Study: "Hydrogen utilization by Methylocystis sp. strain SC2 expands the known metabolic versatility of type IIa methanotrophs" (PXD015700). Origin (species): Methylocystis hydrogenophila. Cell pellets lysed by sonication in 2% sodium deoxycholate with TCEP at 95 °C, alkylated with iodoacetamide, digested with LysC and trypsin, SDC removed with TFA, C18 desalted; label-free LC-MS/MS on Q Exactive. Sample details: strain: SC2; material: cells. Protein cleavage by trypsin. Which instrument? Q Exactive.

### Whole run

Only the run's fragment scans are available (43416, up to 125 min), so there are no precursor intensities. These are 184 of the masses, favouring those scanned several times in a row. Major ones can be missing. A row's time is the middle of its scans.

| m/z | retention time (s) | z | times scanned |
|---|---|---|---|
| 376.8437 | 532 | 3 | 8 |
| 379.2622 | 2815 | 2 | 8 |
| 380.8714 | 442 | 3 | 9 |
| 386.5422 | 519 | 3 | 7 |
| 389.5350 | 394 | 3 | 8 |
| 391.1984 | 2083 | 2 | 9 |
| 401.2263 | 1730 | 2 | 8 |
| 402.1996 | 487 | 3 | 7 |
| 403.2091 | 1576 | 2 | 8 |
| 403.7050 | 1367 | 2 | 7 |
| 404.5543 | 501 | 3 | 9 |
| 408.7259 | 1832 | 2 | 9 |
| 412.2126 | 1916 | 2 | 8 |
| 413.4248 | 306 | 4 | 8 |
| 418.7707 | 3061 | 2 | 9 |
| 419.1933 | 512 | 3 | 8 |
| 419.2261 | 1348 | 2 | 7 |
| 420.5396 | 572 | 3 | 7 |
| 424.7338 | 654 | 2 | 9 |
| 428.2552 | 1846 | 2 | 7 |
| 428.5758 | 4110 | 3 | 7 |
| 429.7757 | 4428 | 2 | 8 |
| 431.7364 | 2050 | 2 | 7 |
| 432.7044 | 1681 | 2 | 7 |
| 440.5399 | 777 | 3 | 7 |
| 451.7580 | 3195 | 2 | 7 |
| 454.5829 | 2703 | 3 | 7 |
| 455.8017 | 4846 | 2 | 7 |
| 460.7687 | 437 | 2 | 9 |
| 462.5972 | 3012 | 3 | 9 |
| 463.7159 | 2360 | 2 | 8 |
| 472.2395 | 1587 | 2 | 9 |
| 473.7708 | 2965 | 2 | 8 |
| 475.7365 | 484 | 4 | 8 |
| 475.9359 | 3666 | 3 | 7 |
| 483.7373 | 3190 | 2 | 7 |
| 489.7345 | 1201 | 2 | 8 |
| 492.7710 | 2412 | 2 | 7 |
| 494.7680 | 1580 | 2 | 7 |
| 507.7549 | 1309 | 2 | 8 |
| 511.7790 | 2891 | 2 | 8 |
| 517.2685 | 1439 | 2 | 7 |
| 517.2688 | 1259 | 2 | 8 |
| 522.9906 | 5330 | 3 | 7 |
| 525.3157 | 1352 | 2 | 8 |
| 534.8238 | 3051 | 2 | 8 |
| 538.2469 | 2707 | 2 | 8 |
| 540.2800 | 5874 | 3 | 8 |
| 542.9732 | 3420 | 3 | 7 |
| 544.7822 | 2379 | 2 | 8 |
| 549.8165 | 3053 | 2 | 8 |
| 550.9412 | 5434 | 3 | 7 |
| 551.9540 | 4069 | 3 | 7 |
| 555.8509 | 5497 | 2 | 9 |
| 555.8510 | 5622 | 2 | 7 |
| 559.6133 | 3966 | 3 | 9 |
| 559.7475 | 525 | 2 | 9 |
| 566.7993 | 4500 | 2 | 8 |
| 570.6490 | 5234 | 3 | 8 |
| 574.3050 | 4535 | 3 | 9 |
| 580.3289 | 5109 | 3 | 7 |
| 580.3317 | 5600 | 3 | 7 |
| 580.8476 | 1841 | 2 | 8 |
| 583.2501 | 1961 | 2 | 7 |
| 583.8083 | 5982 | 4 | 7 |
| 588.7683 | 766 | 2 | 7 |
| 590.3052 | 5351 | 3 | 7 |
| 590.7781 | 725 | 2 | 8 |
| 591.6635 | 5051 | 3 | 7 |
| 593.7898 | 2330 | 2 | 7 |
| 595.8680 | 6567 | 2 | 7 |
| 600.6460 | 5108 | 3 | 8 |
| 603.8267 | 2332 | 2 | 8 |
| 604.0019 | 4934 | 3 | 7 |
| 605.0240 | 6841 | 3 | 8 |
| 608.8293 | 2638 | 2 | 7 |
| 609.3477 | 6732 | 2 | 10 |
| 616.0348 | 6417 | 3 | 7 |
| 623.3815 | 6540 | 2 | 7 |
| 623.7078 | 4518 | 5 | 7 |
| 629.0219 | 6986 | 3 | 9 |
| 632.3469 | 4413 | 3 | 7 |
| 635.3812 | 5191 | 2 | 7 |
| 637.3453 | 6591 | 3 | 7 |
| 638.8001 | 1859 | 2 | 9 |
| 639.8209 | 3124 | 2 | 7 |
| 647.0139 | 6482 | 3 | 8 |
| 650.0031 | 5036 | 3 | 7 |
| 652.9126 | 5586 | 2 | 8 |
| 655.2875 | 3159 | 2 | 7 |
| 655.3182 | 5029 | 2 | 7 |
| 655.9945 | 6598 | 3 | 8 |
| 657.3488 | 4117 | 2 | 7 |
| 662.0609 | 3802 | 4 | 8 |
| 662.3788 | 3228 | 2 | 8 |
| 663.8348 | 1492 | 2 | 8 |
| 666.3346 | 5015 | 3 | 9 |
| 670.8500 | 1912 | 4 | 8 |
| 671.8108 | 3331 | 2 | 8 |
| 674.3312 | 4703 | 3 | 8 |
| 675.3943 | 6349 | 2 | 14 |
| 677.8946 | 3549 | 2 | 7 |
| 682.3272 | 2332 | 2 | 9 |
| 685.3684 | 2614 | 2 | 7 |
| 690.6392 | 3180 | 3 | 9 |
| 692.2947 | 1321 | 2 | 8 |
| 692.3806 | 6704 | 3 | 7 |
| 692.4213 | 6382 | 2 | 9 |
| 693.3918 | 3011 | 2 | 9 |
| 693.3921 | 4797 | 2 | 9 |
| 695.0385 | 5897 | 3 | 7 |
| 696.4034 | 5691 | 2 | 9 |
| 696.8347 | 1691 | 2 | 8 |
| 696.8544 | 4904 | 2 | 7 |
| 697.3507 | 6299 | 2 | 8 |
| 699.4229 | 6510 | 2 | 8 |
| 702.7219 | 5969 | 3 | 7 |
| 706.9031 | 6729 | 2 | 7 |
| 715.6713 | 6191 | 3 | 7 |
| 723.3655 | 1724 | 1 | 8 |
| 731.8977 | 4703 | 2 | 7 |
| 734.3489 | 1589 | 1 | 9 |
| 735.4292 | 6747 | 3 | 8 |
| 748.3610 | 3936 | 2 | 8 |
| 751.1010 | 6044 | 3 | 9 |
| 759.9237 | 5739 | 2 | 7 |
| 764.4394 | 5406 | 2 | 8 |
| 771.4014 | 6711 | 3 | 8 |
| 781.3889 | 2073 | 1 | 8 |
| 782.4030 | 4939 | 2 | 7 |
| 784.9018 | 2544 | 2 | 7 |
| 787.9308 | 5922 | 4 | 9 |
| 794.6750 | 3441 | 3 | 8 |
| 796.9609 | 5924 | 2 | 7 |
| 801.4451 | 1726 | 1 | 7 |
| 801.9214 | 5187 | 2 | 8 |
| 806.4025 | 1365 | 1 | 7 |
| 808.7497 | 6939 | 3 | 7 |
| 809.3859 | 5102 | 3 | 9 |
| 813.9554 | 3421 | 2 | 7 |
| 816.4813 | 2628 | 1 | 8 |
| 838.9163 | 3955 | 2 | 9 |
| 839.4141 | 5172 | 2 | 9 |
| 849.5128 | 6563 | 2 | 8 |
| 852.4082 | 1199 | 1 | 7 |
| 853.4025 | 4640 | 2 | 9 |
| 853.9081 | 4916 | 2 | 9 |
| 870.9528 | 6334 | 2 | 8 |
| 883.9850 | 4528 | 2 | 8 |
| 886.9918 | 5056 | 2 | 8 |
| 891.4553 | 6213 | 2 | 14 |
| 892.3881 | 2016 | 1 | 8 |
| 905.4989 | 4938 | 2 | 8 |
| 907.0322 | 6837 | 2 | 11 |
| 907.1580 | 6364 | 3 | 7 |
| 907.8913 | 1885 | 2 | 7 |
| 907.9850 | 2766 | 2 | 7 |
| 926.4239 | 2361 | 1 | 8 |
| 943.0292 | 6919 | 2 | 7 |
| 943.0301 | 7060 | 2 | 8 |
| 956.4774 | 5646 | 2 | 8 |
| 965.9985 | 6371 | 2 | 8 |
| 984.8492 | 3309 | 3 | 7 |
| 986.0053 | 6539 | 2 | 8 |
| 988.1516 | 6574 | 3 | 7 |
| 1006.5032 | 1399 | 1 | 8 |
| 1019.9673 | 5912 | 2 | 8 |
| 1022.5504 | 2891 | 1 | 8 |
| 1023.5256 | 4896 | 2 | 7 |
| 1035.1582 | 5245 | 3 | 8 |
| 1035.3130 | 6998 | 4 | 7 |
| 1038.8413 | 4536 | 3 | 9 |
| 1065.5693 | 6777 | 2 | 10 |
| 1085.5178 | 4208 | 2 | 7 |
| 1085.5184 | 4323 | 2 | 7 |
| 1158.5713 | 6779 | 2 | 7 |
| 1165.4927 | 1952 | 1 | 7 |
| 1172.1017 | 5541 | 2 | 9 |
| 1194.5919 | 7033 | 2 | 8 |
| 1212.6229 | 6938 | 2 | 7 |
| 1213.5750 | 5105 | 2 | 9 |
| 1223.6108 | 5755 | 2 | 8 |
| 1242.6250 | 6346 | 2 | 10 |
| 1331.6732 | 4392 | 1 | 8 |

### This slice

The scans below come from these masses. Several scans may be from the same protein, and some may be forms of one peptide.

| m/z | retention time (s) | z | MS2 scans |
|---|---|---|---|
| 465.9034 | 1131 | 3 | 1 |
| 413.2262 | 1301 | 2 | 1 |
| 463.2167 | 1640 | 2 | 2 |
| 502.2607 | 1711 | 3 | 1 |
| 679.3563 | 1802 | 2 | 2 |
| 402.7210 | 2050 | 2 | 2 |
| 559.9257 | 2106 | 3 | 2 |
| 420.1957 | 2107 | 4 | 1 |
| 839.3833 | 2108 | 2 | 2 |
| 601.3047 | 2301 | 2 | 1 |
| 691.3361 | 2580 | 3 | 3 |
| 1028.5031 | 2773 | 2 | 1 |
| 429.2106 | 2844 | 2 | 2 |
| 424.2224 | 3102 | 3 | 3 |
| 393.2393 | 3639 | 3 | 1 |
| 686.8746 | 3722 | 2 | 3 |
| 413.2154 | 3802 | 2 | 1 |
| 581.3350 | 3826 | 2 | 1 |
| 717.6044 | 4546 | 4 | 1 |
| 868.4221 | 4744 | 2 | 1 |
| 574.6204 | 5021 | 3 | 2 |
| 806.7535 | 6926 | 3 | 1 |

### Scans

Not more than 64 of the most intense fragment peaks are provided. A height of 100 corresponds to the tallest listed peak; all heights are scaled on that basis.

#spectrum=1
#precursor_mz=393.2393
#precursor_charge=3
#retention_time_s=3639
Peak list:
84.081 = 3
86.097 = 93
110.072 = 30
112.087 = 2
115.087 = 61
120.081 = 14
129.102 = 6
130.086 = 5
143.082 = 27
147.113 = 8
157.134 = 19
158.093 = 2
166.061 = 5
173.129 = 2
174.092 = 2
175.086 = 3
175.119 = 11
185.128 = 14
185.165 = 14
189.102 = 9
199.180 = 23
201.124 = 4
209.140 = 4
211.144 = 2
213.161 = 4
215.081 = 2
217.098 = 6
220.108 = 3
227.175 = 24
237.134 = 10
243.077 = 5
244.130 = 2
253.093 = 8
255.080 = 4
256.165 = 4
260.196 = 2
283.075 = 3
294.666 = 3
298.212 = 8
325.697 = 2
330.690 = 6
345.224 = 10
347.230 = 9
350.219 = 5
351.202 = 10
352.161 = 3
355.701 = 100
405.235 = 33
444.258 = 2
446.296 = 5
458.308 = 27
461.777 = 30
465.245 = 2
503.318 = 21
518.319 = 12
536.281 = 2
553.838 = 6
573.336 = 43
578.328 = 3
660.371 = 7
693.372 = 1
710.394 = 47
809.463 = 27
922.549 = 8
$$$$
Interpreted peaks:
mz,ion
175.119,y1
345.224,y3
458.308,y4
573.336,y5
710.394,y6
355.701,y6²⁺
809.463,y7
405.235,y7²⁺
922.549,y8
461.777,y8²⁺
518.319,y9²⁺
553.838,y10²⁺
143.082,b2
256.165,b3
158.093,y1-NH3
693.372,y6-NH3
115.087,a2
157.134,AI-CO internal
185.128,AI internal
185.165,LV-CO internal
199.180,IL-CO internal
209.140,VH-CO internal
213.161,LV internal
227.175,IL internal
237.134,VH internal
253.093,HD internal
298.212,AIL internal
350.219,LVH internal
352.161,VHD internal
465.245,LVHD internal
86.097,L/I immonium
110.072,H immonium
112.087,R-NH3 immonium
Proposed sequence: AAILVHDIGLR [0.99]

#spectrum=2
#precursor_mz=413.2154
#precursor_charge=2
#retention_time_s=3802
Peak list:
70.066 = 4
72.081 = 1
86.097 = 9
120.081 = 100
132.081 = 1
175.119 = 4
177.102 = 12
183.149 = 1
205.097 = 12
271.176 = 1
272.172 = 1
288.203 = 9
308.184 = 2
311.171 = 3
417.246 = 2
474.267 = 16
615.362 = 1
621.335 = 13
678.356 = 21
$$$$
Interpreted peaks:
mz,ion
175.119,y1
288.203,y2
417.246,y3
474.267,y4
621.335,y5
311.171,y5²⁺
678.356,y6
205.097,b2
271.176,y2-NH3
177.102,a2
86.097,L/I immonium
120.081,F immonium
Proposed sequence: FGFGELR [0.99]

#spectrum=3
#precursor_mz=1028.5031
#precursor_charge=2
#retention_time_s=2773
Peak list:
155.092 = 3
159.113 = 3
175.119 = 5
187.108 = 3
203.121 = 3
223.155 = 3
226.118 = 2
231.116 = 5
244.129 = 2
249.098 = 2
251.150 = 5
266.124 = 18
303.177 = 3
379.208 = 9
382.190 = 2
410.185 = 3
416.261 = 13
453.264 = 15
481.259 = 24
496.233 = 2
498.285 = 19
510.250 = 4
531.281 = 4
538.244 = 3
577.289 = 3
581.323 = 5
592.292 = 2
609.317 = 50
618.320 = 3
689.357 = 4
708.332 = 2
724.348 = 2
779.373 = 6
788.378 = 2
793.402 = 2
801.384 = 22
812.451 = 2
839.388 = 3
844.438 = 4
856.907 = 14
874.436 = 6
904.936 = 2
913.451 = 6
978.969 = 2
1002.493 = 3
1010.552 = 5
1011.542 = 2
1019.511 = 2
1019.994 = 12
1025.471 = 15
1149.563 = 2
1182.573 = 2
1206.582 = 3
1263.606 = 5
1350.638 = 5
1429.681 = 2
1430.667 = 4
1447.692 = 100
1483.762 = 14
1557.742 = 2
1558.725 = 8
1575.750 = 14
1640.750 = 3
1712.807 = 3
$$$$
Interpreted peaks:
mz,ion
175.119,y1
303.177,y2
416.261,y3
618.320,y5
689.357,y6
874.436,y8
1002.493,y9
1149.563,y10
1206.582,y11
1263.606,y12
1350.638,y13
1447.692,y14
724.348,y14²⁺
1575.750,y15
788.378,y15²⁺
1712.807,y16
856.907,y16²⁺
913.451,y17²⁺
978.969,y18²⁺
231.116,b2
481.259,b4
609.317,b5
793.402,b7
1182.573,b11
1640.750,b16
1429.681,y14-H2O
1430.667,y14-NH3
1557.742,y15-H2O
1558.725,y15-NH3
779.373,y15-H2O²⁺
904.936,y17-NH3²⁺
592.292,b5-NH3
203.121,a2
453.264,a4
581.323,a5
1019.994,parent-NH3²⁺
223.155,LH-CO internal
226.118,QP internal
251.150,LH internal
266.124,HQ internal
379.208,LHQ internal
382.190,MLH internal
510.250,MLHQ internal
Proposed sequence: VMLHQPSGGFQGQASDIQR [0.99]

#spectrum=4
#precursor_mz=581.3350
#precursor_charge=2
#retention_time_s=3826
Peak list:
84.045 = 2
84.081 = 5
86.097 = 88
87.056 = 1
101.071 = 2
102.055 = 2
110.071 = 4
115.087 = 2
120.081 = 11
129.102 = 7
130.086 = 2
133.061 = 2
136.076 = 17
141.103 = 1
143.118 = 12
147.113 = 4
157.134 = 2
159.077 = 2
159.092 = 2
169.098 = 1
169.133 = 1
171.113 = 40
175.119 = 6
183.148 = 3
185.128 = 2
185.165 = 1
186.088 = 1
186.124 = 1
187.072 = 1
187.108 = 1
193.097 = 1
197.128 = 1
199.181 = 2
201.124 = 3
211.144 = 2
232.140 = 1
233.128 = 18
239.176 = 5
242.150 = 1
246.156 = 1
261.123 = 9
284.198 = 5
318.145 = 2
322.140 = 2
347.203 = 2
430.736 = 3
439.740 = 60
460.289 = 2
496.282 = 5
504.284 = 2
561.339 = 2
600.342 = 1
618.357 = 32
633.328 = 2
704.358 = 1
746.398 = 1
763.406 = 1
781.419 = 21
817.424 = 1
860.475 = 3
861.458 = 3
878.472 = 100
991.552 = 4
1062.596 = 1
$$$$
Interpreted peaks:
mz,ion
175.119,y1
246.156,y2
347.203,y3
460.289,y4
561.339,y5
618.357,y6
781.419,y7
878.472,y8
439.740,y8²⁺
991.552,y9
496.282,y9²⁺
1062.596,y10
171.113,b2
284.198,b3
600.342,y6-H2O
763.406,y7-H2O
430.736,y8-H2O²⁺
143.118,a2
157.134,AI-CO internal
159.077,GT internal
183.148,IP-CO internal
185.128,AI internal
211.144,IP internal
233.128,PY-CO internal
261.123,PY internal
318.145,PYG internal
322.140,YGT internal
633.328,PYGTLT internal
86.097,L/I immonium
136.076,Y immonium
Proposed sequence: VAIPYGTLTAR [0.99]

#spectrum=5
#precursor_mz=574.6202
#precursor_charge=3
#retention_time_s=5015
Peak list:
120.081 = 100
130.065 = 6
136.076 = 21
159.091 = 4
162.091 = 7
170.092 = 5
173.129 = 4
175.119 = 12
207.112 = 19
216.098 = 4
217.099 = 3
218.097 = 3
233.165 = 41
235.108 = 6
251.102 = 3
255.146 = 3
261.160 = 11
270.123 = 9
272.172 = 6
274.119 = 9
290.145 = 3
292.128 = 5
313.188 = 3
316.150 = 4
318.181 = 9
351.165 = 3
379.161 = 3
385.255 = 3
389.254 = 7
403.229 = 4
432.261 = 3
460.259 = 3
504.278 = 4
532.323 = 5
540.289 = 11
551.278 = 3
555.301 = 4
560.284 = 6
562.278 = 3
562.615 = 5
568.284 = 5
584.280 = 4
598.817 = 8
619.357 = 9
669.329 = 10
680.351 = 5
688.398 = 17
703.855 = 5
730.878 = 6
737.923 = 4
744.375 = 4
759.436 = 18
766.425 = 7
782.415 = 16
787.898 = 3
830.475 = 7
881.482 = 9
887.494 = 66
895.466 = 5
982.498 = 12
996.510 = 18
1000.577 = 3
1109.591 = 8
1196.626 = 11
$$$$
Interpreted peaks:
mz,ion
175.119,y1
272.172,y2
385.255,y3
532.323,y4
619.357,y5
766.425,y6
895.466,y7
982.498,y8
560.284,y9²⁺
703.855,y12²⁺
255.146,y2-NH3
551.278,y9-H2O²⁺
787.898,y13-H2O²⁺
584.280,b5-H2O
568.284,parent-H2O³⁺
120.081,F immonium
159.091,W immonium
Proposed sequence: QWSSLHSEFSFLPR with an M+1 precursor [0.99]

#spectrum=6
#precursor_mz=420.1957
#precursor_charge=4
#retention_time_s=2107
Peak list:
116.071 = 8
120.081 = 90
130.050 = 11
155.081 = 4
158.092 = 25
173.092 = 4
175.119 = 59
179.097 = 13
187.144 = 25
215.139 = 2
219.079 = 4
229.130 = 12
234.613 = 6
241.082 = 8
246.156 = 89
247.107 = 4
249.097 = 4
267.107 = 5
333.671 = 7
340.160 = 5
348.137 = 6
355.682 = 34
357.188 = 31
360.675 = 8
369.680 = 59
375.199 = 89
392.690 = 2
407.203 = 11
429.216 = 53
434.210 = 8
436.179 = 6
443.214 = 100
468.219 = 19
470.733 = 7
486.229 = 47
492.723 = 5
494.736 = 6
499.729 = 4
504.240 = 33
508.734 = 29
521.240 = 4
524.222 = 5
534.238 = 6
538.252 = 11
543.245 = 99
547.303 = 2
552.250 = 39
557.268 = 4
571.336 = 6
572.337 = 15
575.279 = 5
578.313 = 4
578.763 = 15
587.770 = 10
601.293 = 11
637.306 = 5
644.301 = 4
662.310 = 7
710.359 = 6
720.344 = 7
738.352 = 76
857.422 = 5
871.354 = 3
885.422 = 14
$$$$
Interpreted peaks:
mz,ion
175.119,y1
246.156,y2
375.199,y3
504.240,y4
575.279,y5
662.310,y6
215.139,b2
601.293,b5
738.352,b6
369.680,b6²⁺
885.422,b7
443.214,b7²⁺
508.734,b8²⁺
552.250,b9²⁺
587.770,b10²⁺
158.092,y1-NH3
229.130,y2-NH3
357.188,y3-H2O
179.097,y3-H2O²⁺
486.229,y4-H2O
557.268,y5-H2O
644.301,y6-H2O
720.344,b6-H2O
360.675,b6-H2O²⁺
434.210,b7-H2O²⁺
499.729,b8-H2O²⁺
543.245,b9-H2O²⁺
578.763,b10-H2O²⁺
187.144,a2
710.359,a6
857.422,a7
219.079,MS internal
524.222,DRDH internal
120.081,F immonium
Proposed sequence: TLDRDHFMSAEEAR [0.99]

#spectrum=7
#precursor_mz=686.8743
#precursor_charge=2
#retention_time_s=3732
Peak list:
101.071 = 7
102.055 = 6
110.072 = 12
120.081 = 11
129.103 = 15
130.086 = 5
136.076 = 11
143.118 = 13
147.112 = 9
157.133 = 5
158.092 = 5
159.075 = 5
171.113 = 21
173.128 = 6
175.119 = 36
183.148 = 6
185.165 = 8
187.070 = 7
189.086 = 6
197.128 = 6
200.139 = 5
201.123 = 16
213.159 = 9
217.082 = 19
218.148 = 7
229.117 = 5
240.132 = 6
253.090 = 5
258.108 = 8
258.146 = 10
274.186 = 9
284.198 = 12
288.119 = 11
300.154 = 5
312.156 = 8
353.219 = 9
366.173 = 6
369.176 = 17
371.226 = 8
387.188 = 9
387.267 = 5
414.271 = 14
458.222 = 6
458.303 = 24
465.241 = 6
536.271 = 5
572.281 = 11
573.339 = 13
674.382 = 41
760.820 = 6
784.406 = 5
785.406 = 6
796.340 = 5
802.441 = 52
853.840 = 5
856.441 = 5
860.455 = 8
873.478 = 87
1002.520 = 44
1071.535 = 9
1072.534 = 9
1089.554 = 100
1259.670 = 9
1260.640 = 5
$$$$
Interpreted peaks:
mz,ion
175.119,y1
274.186,y2
387.267,y3
458.303,y4
573.339,y5
674.382,y6
802.441,y7
873.478,y8
1002.520,y9
1089.554,y10
1259.670,y12
171.113,b2
284.198,b3
371.226,b4
158.092,y1-NH3
785.406,y7-NH3
856.441,y8-NH3
1071.535,y10-H2O
1072.534,y10-NH3
536.271,y10-H2O²⁺
353.219,b4-H2O
143.118,a2
159.075,DA-CO internal
173.128,IS-CO internal
185.165,LV-CO internal
187.070,DA internal
189.086,SE-CO internal
201.123,IS internal
213.159,LV internal
217.082,SE internal
240.132,GIS-H2O internal
258.146,GIS internal
288.119,SEA internal
300.154,DAL internal
387.188,GISE internal
101.071,Q immonium
102.055,E immonium
Proposed sequence: LGISEAQTDALVR [0.99]

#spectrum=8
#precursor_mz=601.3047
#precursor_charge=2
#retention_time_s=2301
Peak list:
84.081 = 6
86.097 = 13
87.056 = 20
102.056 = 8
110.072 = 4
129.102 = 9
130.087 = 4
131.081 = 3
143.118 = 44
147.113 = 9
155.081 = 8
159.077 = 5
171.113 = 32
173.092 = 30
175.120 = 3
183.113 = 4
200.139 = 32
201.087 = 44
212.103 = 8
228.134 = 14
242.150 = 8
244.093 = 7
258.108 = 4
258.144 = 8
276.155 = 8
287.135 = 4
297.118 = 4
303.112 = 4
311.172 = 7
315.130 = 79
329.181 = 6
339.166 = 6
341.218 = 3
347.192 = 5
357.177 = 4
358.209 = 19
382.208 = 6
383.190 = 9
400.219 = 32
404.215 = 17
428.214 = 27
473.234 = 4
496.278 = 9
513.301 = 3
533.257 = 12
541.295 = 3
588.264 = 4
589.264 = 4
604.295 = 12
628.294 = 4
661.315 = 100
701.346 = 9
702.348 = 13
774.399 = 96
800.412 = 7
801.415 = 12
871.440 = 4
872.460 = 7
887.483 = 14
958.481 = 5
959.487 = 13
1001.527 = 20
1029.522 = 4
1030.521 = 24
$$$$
Interpreted peaks:
mz,ion
147.113,y1
276.155,y2
347.192,y3
404.215,y4
533.257,y5
604.295,y6
661.315,y7
774.399,y8
887.483,y9
1001.527,y10
201.087,b2
315.130,b3
428.214,b4
541.295,b5
129.102,y1-H2O
130.087,y1-NH3
258.144,y2-H2O
329.181,y3-H2O
297.118,b3-H2O
173.092,a2
287.135,a3
400.219,a4
513.301,a5
143.118,IG-CO internal
171.113,IG internal
200.139,NI-CO internal
228.134,NI internal
242.150,IGA internal
244.093,EN internal
258.108,GAE internal
339.166,ENI-H2O internal
341.218,NII internal
357.177,ENI internal
84.081,K-NH3 immonium
86.097,L/I immonium
87.056,N immonium
102.056,E immonium
Proposed sequence: AENIIGAEGAEK [0.50] / AENILGAEGAEK [0.50]
Mass alone cannot separate the I and L versions.

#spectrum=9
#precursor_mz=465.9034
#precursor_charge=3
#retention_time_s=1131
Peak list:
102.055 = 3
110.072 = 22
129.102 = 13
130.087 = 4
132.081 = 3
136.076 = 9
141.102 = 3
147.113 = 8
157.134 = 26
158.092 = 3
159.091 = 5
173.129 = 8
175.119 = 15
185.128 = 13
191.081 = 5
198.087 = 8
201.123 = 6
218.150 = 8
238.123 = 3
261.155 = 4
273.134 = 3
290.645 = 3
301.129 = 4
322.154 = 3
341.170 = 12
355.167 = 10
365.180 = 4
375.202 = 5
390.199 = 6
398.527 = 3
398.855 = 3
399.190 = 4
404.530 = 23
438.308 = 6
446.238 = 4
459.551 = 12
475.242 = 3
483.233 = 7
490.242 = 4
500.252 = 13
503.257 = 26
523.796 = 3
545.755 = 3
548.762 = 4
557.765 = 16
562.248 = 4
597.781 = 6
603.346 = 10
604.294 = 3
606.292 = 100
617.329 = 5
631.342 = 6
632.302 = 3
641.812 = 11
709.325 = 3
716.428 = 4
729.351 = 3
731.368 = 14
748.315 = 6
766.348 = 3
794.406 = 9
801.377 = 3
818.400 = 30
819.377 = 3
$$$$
Interpreted peaks:
mz,ion
175.119,y1
375.202,y3
446.238,y4
503.257,y5
632.302,y6
729.351,y7
365.180,y7²⁺
500.252,y9²⁺
557.765,y10²⁺
606.292,y11²⁺
404.530,y11³⁺
641.812,y12²⁺
185.128,b2
158.092,y1-NH3
548.762,y10-H2O²⁺
597.781,y11-NH3²⁺
157.134,a2
483.233,PDRN internal
709.325,PDRNPE internal
102.055,E immonium
Proposed sequence: LAPDRNPEGAAER [0.99]
Another precursor seems to contribute: ISNNLGDAK (2+), giving y1 147.113, b2 201.123, y2 218.150, y4 390.199, y6 617.329, y7 731.368, y8 818.400

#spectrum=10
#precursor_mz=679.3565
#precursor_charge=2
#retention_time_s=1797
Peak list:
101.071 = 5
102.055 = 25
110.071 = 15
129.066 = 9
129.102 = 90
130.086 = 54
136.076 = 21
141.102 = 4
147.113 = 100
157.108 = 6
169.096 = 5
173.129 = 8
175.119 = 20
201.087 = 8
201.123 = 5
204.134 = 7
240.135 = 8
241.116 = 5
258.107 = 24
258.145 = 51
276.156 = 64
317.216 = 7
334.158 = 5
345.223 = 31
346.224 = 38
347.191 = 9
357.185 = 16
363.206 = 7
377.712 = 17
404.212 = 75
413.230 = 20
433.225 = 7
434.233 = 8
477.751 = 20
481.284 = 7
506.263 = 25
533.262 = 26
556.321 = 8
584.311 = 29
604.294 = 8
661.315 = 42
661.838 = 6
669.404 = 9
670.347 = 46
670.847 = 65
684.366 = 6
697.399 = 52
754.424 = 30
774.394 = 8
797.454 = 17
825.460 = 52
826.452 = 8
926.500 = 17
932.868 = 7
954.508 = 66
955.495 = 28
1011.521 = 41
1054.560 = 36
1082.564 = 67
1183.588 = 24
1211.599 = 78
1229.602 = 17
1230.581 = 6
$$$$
Interpreted peaks:
mz,ion
147.113,y1
276.156,y2
347.191,y3
404.212,y4
533.262,y5
604.294,y6
661.315,y7
774.394,y8
357.185,b3
584.311,b5
697.399,b6
754.424,b7
377.712,b7²⁺
825.460,b8
413.230,b8²⁺
954.508,b9
477.751,b9²⁺
1011.521,b10
506.263,b10²⁺
1082.564,b11
1211.599,b12
129.102,y1-H2O
130.086,y1-NH3
258.145,y2-H2O
1183.588,y12-H2O
556.321,a5
669.404,a6
926.500,a9
1054.560,a11
670.347,parent-H2O²⁺
670.847,parent-NH3²⁺
101.071,GA-CO internal
129.066,GA internal
201.087,AE internal
258.107,GAE internal
102.055,E immonium
Proposed sequence: RAENIIGAEGAEK [0.50] / RAENILGAEGAEK [0.50]
Mass alone cannot separate the I and L versions.

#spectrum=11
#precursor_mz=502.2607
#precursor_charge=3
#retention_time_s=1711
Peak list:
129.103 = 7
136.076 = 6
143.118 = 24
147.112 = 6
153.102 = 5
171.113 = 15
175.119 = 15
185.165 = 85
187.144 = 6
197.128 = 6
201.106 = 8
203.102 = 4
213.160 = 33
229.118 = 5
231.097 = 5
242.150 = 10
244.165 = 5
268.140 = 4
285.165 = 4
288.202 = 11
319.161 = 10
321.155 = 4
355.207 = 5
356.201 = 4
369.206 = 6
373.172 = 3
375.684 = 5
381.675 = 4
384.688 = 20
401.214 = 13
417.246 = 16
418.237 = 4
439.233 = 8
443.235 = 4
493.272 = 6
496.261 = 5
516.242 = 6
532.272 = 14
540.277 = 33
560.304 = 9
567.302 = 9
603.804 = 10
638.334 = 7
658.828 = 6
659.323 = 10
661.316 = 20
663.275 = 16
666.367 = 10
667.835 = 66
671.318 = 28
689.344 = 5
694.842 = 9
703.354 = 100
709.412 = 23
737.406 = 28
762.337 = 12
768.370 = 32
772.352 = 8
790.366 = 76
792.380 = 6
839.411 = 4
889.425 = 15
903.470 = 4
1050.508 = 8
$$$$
Interpreted peaks:
mz,ion
175.119,y1
439.233,y3
540.277,y4
671.318,y5
768.370,y6
384.688,y6²⁺
839.411,y7
1050.508,y9
603.804,y10²⁺
667.835,y11²⁺
703.354,y12²⁺
171.113,b2
666.367,b6
737.406,b7
369.206,b7²⁺
321.155,y2-NH3
375.684,y6-H2O²⁺
658.828,y11-H2O²⁺
659.323,y11-NH3²⁺
694.842,y12-NH3²⁺
153.102,b2-H2O
143.118,a2
709.412,a7
496.261,parent-H2O³⁺
203.102,TT internal
285.165,QR internal
356.201,AQR internal
136.076,Y immonium
Proposed sequence: VAQRPNAPMTTYR [0.99]

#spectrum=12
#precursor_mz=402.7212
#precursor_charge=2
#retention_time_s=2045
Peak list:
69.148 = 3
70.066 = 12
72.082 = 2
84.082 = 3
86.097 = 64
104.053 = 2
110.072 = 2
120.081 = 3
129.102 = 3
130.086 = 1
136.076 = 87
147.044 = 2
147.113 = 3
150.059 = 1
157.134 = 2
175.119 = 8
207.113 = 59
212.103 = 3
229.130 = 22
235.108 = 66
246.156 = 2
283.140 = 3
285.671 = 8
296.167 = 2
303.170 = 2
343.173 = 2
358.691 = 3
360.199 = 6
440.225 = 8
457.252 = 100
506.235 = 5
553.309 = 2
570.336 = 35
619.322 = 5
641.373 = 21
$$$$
Interpreted peaks:
mz,ion
175.119,y1
246.156,y2
360.199,y3
457.252,y4
229.130,y4²⁺
570.336,y5
285.671,y5²⁺
641.373,y6
235.108,b2
343.173,y3-NH3
440.225,y4-NH3
553.309,y5-NH3
207.113,a2
212.103,PN internal
283.140,PNA internal
70.066,P immonium
86.097,L/I immonium
136.076,Y immonium
Proposed sequence: YALPNAR [0.99]

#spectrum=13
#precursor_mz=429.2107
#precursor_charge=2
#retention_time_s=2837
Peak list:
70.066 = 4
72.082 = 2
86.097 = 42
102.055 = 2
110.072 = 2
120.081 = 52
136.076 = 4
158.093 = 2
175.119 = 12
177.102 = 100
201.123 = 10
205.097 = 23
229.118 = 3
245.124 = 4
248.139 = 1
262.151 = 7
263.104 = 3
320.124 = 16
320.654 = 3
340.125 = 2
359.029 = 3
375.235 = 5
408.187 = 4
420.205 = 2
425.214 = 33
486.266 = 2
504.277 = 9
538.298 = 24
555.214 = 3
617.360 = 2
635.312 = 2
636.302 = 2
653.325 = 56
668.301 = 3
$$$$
Interpreted peaks:
mz,ion
175.119,y1
262.151,y2
425.214,y3
538.298,y4
653.325,y5
205.097,b2
320.124,b3
158.093,y1-NH3
245.124,y2-NH3
408.187,y3-NH3
635.312,y5-H2O
636.302,y5-NH3
177.102,a2
420.205,parent-H2O²⁺
201.123,DI-CO internal
229.118,DI internal
263.104,FD internal
86.097,L/I immonium
120.081,F immonium
136.076,Y immonium
Proposed sequence: GFDIYSR [0.99]
Another precursor seems to contribute: SQHSDILESIR (3+), giving y3 375.235, y4 504.277, b5 555.214, y5 617.360, b6 668.301

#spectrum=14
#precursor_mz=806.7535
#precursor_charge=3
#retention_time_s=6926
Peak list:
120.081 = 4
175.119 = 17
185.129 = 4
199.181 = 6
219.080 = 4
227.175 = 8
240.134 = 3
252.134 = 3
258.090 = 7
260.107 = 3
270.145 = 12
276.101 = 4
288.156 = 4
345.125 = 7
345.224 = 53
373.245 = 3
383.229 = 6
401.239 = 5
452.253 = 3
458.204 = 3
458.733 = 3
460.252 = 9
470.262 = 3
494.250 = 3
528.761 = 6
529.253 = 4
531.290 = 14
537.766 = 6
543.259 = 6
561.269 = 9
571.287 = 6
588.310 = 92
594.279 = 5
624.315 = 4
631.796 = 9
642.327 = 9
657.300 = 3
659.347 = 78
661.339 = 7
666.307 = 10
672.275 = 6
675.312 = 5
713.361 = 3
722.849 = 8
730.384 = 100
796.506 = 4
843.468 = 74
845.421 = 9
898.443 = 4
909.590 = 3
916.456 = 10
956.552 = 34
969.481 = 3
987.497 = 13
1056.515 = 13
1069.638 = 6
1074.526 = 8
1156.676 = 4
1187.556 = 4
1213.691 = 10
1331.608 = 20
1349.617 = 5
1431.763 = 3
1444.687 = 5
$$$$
Interpreted peaks:
mz,ion
175.119,y1
345.224,y3
460.252,y4
531.290,y5
588.310,y6
659.347,y7
730.384,y8
843.468,y9
956.552,y10
1069.638,y11
1156.676,y12
1213.691,y13
1431.763,y15
288.156,b3
401.239,b4
561.269,b5
845.421,b8
916.456,b9
987.497,b10
1074.526,b11
1349.617,b14
571.287,y6-NH3
713.361,y8-NH3
470.262,y10-NH3²⁺
270.145,b3-H2O
383.229,b4-H2O
543.259,b5-H2O
642.327,b6-H2O
898.443,b9-H2O
969.481,b10-H2O
1056.515,b11-H2O
1187.556,b12-H2O
1331.608,b14-H2O
1444.687,b15-H2O
373.245,a4
185.129,LA internal
199.181,LL-CO internal
219.080,SM internal
227.175,LL internal
258.090,SMG-H2O internal
260.107,C[+57.0215]V internal
276.101,SMG internal
Proposed sequence: VSTLC[+57.0215]VGQAASMGSLLLAAGADGLR [0.99]

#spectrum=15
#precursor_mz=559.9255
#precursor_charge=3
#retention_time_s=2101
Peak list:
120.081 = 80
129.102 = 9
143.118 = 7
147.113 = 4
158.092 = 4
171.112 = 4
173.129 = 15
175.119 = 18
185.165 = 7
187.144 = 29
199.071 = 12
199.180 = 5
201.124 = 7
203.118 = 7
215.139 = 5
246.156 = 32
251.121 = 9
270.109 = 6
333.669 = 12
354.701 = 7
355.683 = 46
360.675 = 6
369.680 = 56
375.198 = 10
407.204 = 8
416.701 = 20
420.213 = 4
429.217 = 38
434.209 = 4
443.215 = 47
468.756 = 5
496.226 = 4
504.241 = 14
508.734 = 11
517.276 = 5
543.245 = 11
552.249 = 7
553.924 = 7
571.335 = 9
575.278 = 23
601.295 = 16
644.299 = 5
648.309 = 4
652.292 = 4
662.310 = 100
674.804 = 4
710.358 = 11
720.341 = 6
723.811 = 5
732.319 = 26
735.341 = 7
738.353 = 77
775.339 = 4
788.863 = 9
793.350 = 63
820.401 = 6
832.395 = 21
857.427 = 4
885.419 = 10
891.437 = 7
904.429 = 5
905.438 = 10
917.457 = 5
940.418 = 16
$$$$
Same neutral mass as scan 6, in a different charge state and at about the same time. The peaks in common include that scan's b8²⁺, b9²⁺, y1, y2, y3, y4, y5 and y6.
Interpreted peaks:
mz,ion
175.119,y1
246.156,y2
375.198,y3
504.241,y4
575.278,y5
662.310,y6
793.350,y7
940.418,y8
674.804,y11²⁺
732.319,y12²⁺
788.863,y13²⁺
215.139,b2
601.295,b5
738.353,b6
369.680,b6²⁺
885.419,b7
443.215,b7²⁺
508.734,b8²⁺
552.249,b9²⁺
652.292,b11²⁺
158.092,y1-NH3
644.299,y6-H2O
775.339,y7-H2O
723.811,y12-NH3²⁺
720.341,b6-H2O
360.675,b6-H2O²⁺
434.209,b7-H2O²⁺
543.245,b9-H2O²⁺
187.144,a2
710.358,a6
857.427,a7
553.924,parent-H2O³⁺
120.081,F immonium
Proposed sequence: TLDRDHFMSAEEAR [0.99]

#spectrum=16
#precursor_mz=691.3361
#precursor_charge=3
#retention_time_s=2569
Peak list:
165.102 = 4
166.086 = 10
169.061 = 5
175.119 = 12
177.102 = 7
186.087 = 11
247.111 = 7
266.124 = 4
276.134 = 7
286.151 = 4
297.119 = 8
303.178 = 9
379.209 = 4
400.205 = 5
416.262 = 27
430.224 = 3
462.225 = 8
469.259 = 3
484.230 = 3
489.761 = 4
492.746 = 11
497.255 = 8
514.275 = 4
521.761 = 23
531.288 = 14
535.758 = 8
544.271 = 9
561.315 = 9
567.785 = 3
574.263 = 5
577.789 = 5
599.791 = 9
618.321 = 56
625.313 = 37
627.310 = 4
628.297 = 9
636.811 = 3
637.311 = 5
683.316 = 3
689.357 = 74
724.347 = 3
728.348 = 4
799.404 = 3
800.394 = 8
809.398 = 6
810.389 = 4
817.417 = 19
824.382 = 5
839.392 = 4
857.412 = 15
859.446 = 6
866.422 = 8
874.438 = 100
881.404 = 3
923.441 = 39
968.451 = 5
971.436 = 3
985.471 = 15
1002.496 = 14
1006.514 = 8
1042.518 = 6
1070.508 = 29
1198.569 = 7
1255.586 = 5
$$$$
Compared with scan 3, the neutral mass is about 15.99 Da heavier. Recurring here: that scan's y1, y2, y3, y5, y6, y8, y9 and y14²⁺. Shifted by that mass: that scan's b2 to 247.111, b4 to 497.255, b5 to 625.313, b7 to 809.398, b11 to 1198.569.
Interpreted peaks:
mz,ion
175.119,y1
303.178,y2
416.262,y3
531.288,y4
618.321,y5
689.357,y6
817.417,y7
874.438,y8
1002.496,y9
724.347,y14²⁺
247.111,b2
497.255,b4
625.313,b5
809.398,b7
866.422,b8
923.441,b9
462.225,b9²⁺
1070.508,b10
535.758,b10²⁺
1198.569,b11
599.791,b11²⁺
1255.586,b12
628.297,b12²⁺
286.151,y2-NH3
799.404,y7-H2O
800.394,y7-NH3
400.205,y7-H2O²⁺
857.412,y8-NH3
985.471,y9-NH3
492.746,y9-H2O²⁺
561.315,b5-CH4SO
859.446,b9-CH4SO
1006.514,b10-CH4SO
683.316,b13-H2O²⁺
469.259,a4
1042.518,a10
186.087,QG internal
266.124,HQ internal
276.134,FQ internal
379.209,LHQ internal
574.263,PSGGFQ internal
Proposed sequence: VM[+15.9949]LHQPSGGFQGQASDIQR [0.99]

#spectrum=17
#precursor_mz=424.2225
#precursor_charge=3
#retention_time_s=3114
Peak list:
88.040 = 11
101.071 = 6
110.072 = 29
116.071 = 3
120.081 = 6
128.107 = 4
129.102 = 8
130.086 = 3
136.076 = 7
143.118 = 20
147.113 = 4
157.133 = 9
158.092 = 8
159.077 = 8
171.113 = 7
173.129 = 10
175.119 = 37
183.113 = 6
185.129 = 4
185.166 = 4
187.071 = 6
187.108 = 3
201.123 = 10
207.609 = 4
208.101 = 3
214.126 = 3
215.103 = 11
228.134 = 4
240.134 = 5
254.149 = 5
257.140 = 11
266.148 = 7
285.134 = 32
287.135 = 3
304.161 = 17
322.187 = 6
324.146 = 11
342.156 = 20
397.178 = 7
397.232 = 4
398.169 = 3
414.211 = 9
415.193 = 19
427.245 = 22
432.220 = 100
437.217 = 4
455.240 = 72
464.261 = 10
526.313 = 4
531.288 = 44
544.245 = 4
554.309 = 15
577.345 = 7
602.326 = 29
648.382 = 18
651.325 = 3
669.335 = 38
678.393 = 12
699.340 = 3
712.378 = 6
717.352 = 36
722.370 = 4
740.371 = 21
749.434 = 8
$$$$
Interpreted peaks:
mz,ion
175.119,y1
304.161,y2
432.220,y3
531.288,y4
266.148,y4²⁺
602.326,y5
717.352,y6
285.134,b2
342.156,b3
455.240,b4
554.309,b5
669.335,b6
740.371,b7
158.092,y1-NH3
287.135,y2-NH3
414.211,y3-H2O
415.193,y3-NH3
207.609,y3-H2O²⁺
208.101,y3-NH3²⁺
699.340,y6-H2O
324.146,b3-H2O
651.325,b6-H2O
257.140,a2
427.245,a4
526.313,a5
712.378,a7
143.118,GI-CO internal
159.077,DA-CO internal
171.113,GI internal
187.071,DA internal
187.108,VD-CO internal
215.103,VD internal
228.134,VQ internal
88.040,D immonium
101.071,Q immonium
110.072,H immonium
120.081,F immonium
Proposed sequence: HFGIVDAVQER [0.99]

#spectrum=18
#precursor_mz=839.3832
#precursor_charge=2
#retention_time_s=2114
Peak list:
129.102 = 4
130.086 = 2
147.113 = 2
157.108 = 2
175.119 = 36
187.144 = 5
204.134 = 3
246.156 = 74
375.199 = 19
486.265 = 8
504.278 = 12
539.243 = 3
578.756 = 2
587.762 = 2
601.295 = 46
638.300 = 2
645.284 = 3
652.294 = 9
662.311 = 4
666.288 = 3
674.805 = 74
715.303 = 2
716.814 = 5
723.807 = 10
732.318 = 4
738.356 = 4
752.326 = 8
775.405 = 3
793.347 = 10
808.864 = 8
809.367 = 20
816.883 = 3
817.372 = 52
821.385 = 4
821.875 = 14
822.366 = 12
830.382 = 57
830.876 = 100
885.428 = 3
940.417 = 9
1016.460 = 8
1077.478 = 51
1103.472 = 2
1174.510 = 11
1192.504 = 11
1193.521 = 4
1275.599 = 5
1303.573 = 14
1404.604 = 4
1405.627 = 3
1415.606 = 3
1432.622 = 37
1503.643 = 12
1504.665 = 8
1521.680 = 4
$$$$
The same neutral mass as scan 6, at another charge and at about the same time. Recurring here: scan 6's b5, b6, b7, b10²⁺, y1, y2, y3 and y6.
Interpreted peaks:
mz,ion
175.119,y1
246.156,y2
375.199,y3
662.311,y6
793.347,y7
940.417,y8
1077.478,y9
539.243,y9²⁺
1192.504,y10
674.805,y11²⁺
732.318,y12²⁺
486.265,b4
601.295,b5
738.356,b6
885.428,b7
1016.460,b8
587.762,b10²⁺
1303.573,b11
652.294,b11²⁺
1432.622,b12
716.814,b12²⁺
1503.643,b13
752.326,b13²⁺
157.108,y1-H2O
645.284,y6-NH3
666.288,y11-NH3²⁺
723.807,y12-NH3²⁺
578.756,b10-H2O²⁺
1415.606,b12-NH3
187.144,a2
830.382,parent-H2O²⁺
830.876,parent-NH3²⁺
Proposed sequence: TLDRDHFMSAEEAR [0.99]

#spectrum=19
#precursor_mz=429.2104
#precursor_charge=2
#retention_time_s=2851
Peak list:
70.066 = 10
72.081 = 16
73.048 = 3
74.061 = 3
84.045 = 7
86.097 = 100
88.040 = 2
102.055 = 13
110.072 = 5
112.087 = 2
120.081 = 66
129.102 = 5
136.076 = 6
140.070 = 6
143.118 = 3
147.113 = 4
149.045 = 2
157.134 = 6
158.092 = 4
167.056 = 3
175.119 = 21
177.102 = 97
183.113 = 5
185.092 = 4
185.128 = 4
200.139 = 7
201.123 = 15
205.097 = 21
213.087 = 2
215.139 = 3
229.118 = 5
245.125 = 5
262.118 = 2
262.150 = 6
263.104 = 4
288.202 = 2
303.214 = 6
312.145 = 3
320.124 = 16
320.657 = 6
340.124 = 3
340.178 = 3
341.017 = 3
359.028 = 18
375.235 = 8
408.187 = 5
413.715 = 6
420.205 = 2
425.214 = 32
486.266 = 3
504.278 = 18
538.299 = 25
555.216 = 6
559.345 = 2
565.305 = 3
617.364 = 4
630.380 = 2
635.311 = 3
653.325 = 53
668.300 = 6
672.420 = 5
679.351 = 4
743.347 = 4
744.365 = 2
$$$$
The same precursor as scan 13 and at about the same time. Recurring here: that scan's b2, b3, y1, y2, y3, y4 and y5.
Interpreted peaks:
mz,ion
175.119,y1
262.150,y2
425.214,y3
538.299,y4
653.325,y5
205.097,b2
320.124,b3
158.092,y1-NH3
245.125,y2-NH3
408.187,y3-NH3
635.311,y5-H2O
177.102,a2
420.205,parent-H2O²⁺
201.123,DI-CO internal
229.118,DI internal
263.104,FD internal
86.097,L/I immonium
88.040,D immonium
112.087,R-NH3 immonium
120.081,F immonium
136.076,Y immonium
Proposed sequence: GFDIYSR [0.99]
Another precursor seems to contribute: SQHSDILESIR (3+), giving y2 288.202, y3 375.235, y4 504.278, b5 555.216, y5 617.364, b6 668.300

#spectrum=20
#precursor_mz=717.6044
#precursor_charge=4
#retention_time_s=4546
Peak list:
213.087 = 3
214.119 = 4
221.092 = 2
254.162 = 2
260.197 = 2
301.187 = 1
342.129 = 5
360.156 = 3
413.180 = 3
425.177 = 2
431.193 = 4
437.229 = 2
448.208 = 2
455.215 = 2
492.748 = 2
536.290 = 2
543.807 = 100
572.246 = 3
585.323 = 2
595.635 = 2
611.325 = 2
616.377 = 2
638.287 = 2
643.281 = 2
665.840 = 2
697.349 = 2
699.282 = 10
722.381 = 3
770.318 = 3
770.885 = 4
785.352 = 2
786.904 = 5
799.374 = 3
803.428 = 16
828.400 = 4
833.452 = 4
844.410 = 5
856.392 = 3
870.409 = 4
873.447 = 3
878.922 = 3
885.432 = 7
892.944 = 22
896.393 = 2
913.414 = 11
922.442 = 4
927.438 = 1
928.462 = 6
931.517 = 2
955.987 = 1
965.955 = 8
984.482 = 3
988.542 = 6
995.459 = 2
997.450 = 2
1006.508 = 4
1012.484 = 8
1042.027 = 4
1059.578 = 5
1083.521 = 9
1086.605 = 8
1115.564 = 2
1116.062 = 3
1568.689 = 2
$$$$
Interpreted peaks:
mz,ion
833.452,y7
1086.605,y9
543.807,y9²⁺
665.840,y11²⁺
722.381,y12²⁺
786.904,y13²⁺
844.410,y14²⁺
892.944,y15²⁺
595.635,y15³⁺
928.462,y16²⁺
1006.508,y18²⁺
1042.027,y19²⁺
1115.564,y20²⁺
885.432,y24³⁺
214.119,b2
638.287,b6
785.352,b7
856.392,b8
913.414,b9
1012.484,b10
1083.521,b11
896.393,b9-NH3
448.208,b9-H2O²⁺
995.459,b10-NH3
828.400,a8
213.087,PD internal
254.162,PR internal
342.129,PDE internal
425.177,TADH internal
455.215,PDEI internal
699.282,PDEIED internal
1116.062,y20²⁺ M+1
Proposed sequence: NVTADHFAGVAPDEIEDPRPTAEFLR [0.99]

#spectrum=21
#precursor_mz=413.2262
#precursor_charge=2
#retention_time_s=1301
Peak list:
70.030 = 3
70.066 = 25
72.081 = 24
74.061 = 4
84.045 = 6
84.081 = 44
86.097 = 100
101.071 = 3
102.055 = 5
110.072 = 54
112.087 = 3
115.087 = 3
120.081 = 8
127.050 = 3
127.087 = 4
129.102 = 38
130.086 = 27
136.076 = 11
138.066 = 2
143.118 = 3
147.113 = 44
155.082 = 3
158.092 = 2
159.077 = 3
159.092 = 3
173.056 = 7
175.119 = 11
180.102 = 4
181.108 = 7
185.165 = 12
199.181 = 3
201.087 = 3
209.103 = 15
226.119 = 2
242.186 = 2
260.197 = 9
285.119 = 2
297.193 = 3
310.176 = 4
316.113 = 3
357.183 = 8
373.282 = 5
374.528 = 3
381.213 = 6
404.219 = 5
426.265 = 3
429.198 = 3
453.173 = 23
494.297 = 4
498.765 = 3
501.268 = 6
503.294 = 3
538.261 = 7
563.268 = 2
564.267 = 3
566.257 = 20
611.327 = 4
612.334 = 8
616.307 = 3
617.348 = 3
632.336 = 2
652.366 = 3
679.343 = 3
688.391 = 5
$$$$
Interpreted peaks:
mz,ion
147.113,y1
260.197,y2
373.282,y3
617.348,y5
688.391,y6
209.103,b2
453.173,b4
566.257,b5
679.343,b6
129.102,y1-H2O
130.086,y1-NH3
242.186,y2-H2O
181.108,a2
538.261,a5
404.219,parent-H2O²⁺
201.087,AE internal
316.113,AED internal
429.198,AEDI internal
84.045,E-H2O immonium
84.081,K-NH3 immonium
86.097,L/I immonium
102.055,E immonium
110.072,H immonium
Proposed sequence: HAEDILK [0.99]

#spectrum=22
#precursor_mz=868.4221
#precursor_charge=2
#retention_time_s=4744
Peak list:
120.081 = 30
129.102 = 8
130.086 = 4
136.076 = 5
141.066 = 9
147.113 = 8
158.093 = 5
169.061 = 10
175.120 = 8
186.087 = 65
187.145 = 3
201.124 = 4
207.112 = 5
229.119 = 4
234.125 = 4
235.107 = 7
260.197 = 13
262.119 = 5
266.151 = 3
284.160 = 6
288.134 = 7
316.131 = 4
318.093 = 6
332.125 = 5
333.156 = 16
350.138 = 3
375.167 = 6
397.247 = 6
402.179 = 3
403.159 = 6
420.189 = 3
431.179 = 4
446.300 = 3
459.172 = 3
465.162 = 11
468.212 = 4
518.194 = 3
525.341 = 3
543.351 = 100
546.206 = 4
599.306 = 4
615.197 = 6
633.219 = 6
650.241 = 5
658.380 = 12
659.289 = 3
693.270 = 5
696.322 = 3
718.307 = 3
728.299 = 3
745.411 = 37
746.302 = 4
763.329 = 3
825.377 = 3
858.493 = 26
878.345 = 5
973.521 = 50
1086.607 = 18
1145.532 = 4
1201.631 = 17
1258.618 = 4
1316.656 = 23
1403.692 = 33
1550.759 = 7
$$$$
Interpreted peaks:
mz,ion
147.113,y1
260.197,y2
446.300,y4
543.351,y5
658.380,y6
745.411,y7
858.493,y8
973.521,y9
1086.607,y10
1201.631,y11
1316.656,y12
1403.692,y13
1550.759,y14
186.087,b2
333.156,b3
420.189,b4
650.241,b6
763.329,b7
878.345,b8
129.102,y1-H2O
130.086,y1-NH3
525.341,y5-H2O
169.061,b2-NH3
316.131,b3-NH3
402.179,b4-H2O
403.159,b4-NH3
518.194,b5-NH3
633.219,b6-NH3
746.302,b7-NH3
158.093,a2
201.124,IS internal
207.112,FS-CO internal
229.119,DL internal
234.125,NF-CO internal
235.107,FS internal
262.119,NF internal
266.151,PSV-H2O internal
284.160,PSV internal
318.093,SDD internal
332.125,FSD-H2O internal
350.138,FSD internal
397.247,PSVL internal
431.179,SDDL internal
459.172,DDLD internal
465.162,FSDD internal
120.081,F immonium
Proposed sequence: ANFSDDLDISDPSVLK [0.99]

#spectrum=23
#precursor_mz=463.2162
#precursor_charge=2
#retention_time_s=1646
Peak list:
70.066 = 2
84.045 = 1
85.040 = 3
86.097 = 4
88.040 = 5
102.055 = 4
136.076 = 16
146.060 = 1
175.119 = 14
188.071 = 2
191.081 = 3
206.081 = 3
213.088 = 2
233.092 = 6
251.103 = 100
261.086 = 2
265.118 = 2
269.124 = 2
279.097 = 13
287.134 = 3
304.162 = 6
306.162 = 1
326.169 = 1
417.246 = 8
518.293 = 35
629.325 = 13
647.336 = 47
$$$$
Interpreted peaks:
mz,ion
175.119,y1
304.162,y2
417.246,y3
518.293,y4
647.336,y5
279.097,b2
287.134,y2-NH3
629.325,y5-H2O
261.086,b2-H2O
88.040,a1
251.103,a2
84.045,E-H2O immonium
86.097,L/I immonium
102.055,E immonium
136.076,Y immonium
Proposed sequence: DYETIER [0.99]

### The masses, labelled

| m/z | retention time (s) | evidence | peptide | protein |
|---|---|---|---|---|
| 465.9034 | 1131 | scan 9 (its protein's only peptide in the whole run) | LAPDRNPEGAAER | peptidoglycan glycosyltransferase (A0ABX6EI24) (rests on one peptide) |
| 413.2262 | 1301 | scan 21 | HAEDILK | clpP |
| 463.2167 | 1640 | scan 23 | DYETIER | clpP |
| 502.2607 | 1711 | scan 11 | VAQRPNAPMTTYR | Nitrite/sulfite reductase (A0ABX6EMD0) |
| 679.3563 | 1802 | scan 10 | RAENIIGAEGAEK (I or L uncertain) | DUF937 domain-containing protein (A0ABX6EKZ6) |
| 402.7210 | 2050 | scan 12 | YALPNAR | clpP |
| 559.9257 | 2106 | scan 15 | TLDRDHFMSAEEAR | clpP |
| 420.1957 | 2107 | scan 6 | TLDRDHFMSAEEAR | clpP |
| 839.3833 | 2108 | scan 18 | TLDRDHFMSAEEAR | clpP |
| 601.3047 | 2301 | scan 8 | AENIIGAEGAEK (I or L uncertain) | DUF937 domain-containing protein (A0ABX6EKZ6) |
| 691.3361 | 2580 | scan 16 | VM[+15.9949]LHQPSGGFQGQASDIQR | clpP |
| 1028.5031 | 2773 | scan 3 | VMLHQPSGGFQGQASDIQR | clpP |
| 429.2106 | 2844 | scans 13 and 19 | GFDIYSR | clpP |
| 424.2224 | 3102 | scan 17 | HFGIVDAVQER | a variant or close relative of clpP |
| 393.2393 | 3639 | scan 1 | AAILVHDIGLR | Nitrite/sulfite reductase (A0ABX6EMD0) |
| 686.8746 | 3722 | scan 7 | LGISEAQTDALVR | DUF937 domain-containing protein (A0ABX6EKZ6) |
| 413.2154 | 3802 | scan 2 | FGFGELR | Nitrite/sulfite reductase (A0ABX6EMD0) |
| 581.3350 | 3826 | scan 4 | VAIPYGTLTAR | Nitrite/sulfite reductase (A0ABX6EMD0) |
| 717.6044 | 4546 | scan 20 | NVTADHFAGVAPDEIEDPRPTAEFLR | Nitrite/sulfite reductase (A0ABX6EMD0) |
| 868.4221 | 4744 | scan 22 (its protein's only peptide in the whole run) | ANFSDDLDISDPSVLK | 2-hydroxychromene-2-carboxylate isomerase (A0A3G8M4Z6) (rests on one peptide) |
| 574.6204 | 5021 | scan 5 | QWSSLHSEFSFLPR with an M+1 precursor | Nitrite/sulfite reductase (A0ABX6EMD0) |
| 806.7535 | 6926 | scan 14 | VSTLC[+57.0215]VGQAASMGSLLLAAGADGLR | clpP |

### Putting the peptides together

- Scans 1, 2, 4, 5, 11 and 20: 6 peptides of Nitrite/sulfite reductase (F7D13_14205, A0ABX6EMD0, Methylocystis rosea). These scans cover residues 8-20, 73-83, 142-181, 195-205 and 383-389 of its 574 residues.
- Scans 3, 6, 12, 13, 14, 15, 16, 17, 18, 19, 21 and 23: 8 peptides of ATP-dependent Clp protease proteolytic subunit (clpP, A0ABX6EFE0, Methylocystis rosea) or of its close relatives.
- Scans 7, 8 and 10: 3 peptides of DUF937 domain-containing protein (F7D13_16280, A0ABX6EKZ6, Methylocystis rosea). These scans cover residues 92-104 and 109-121 of its 143 residues.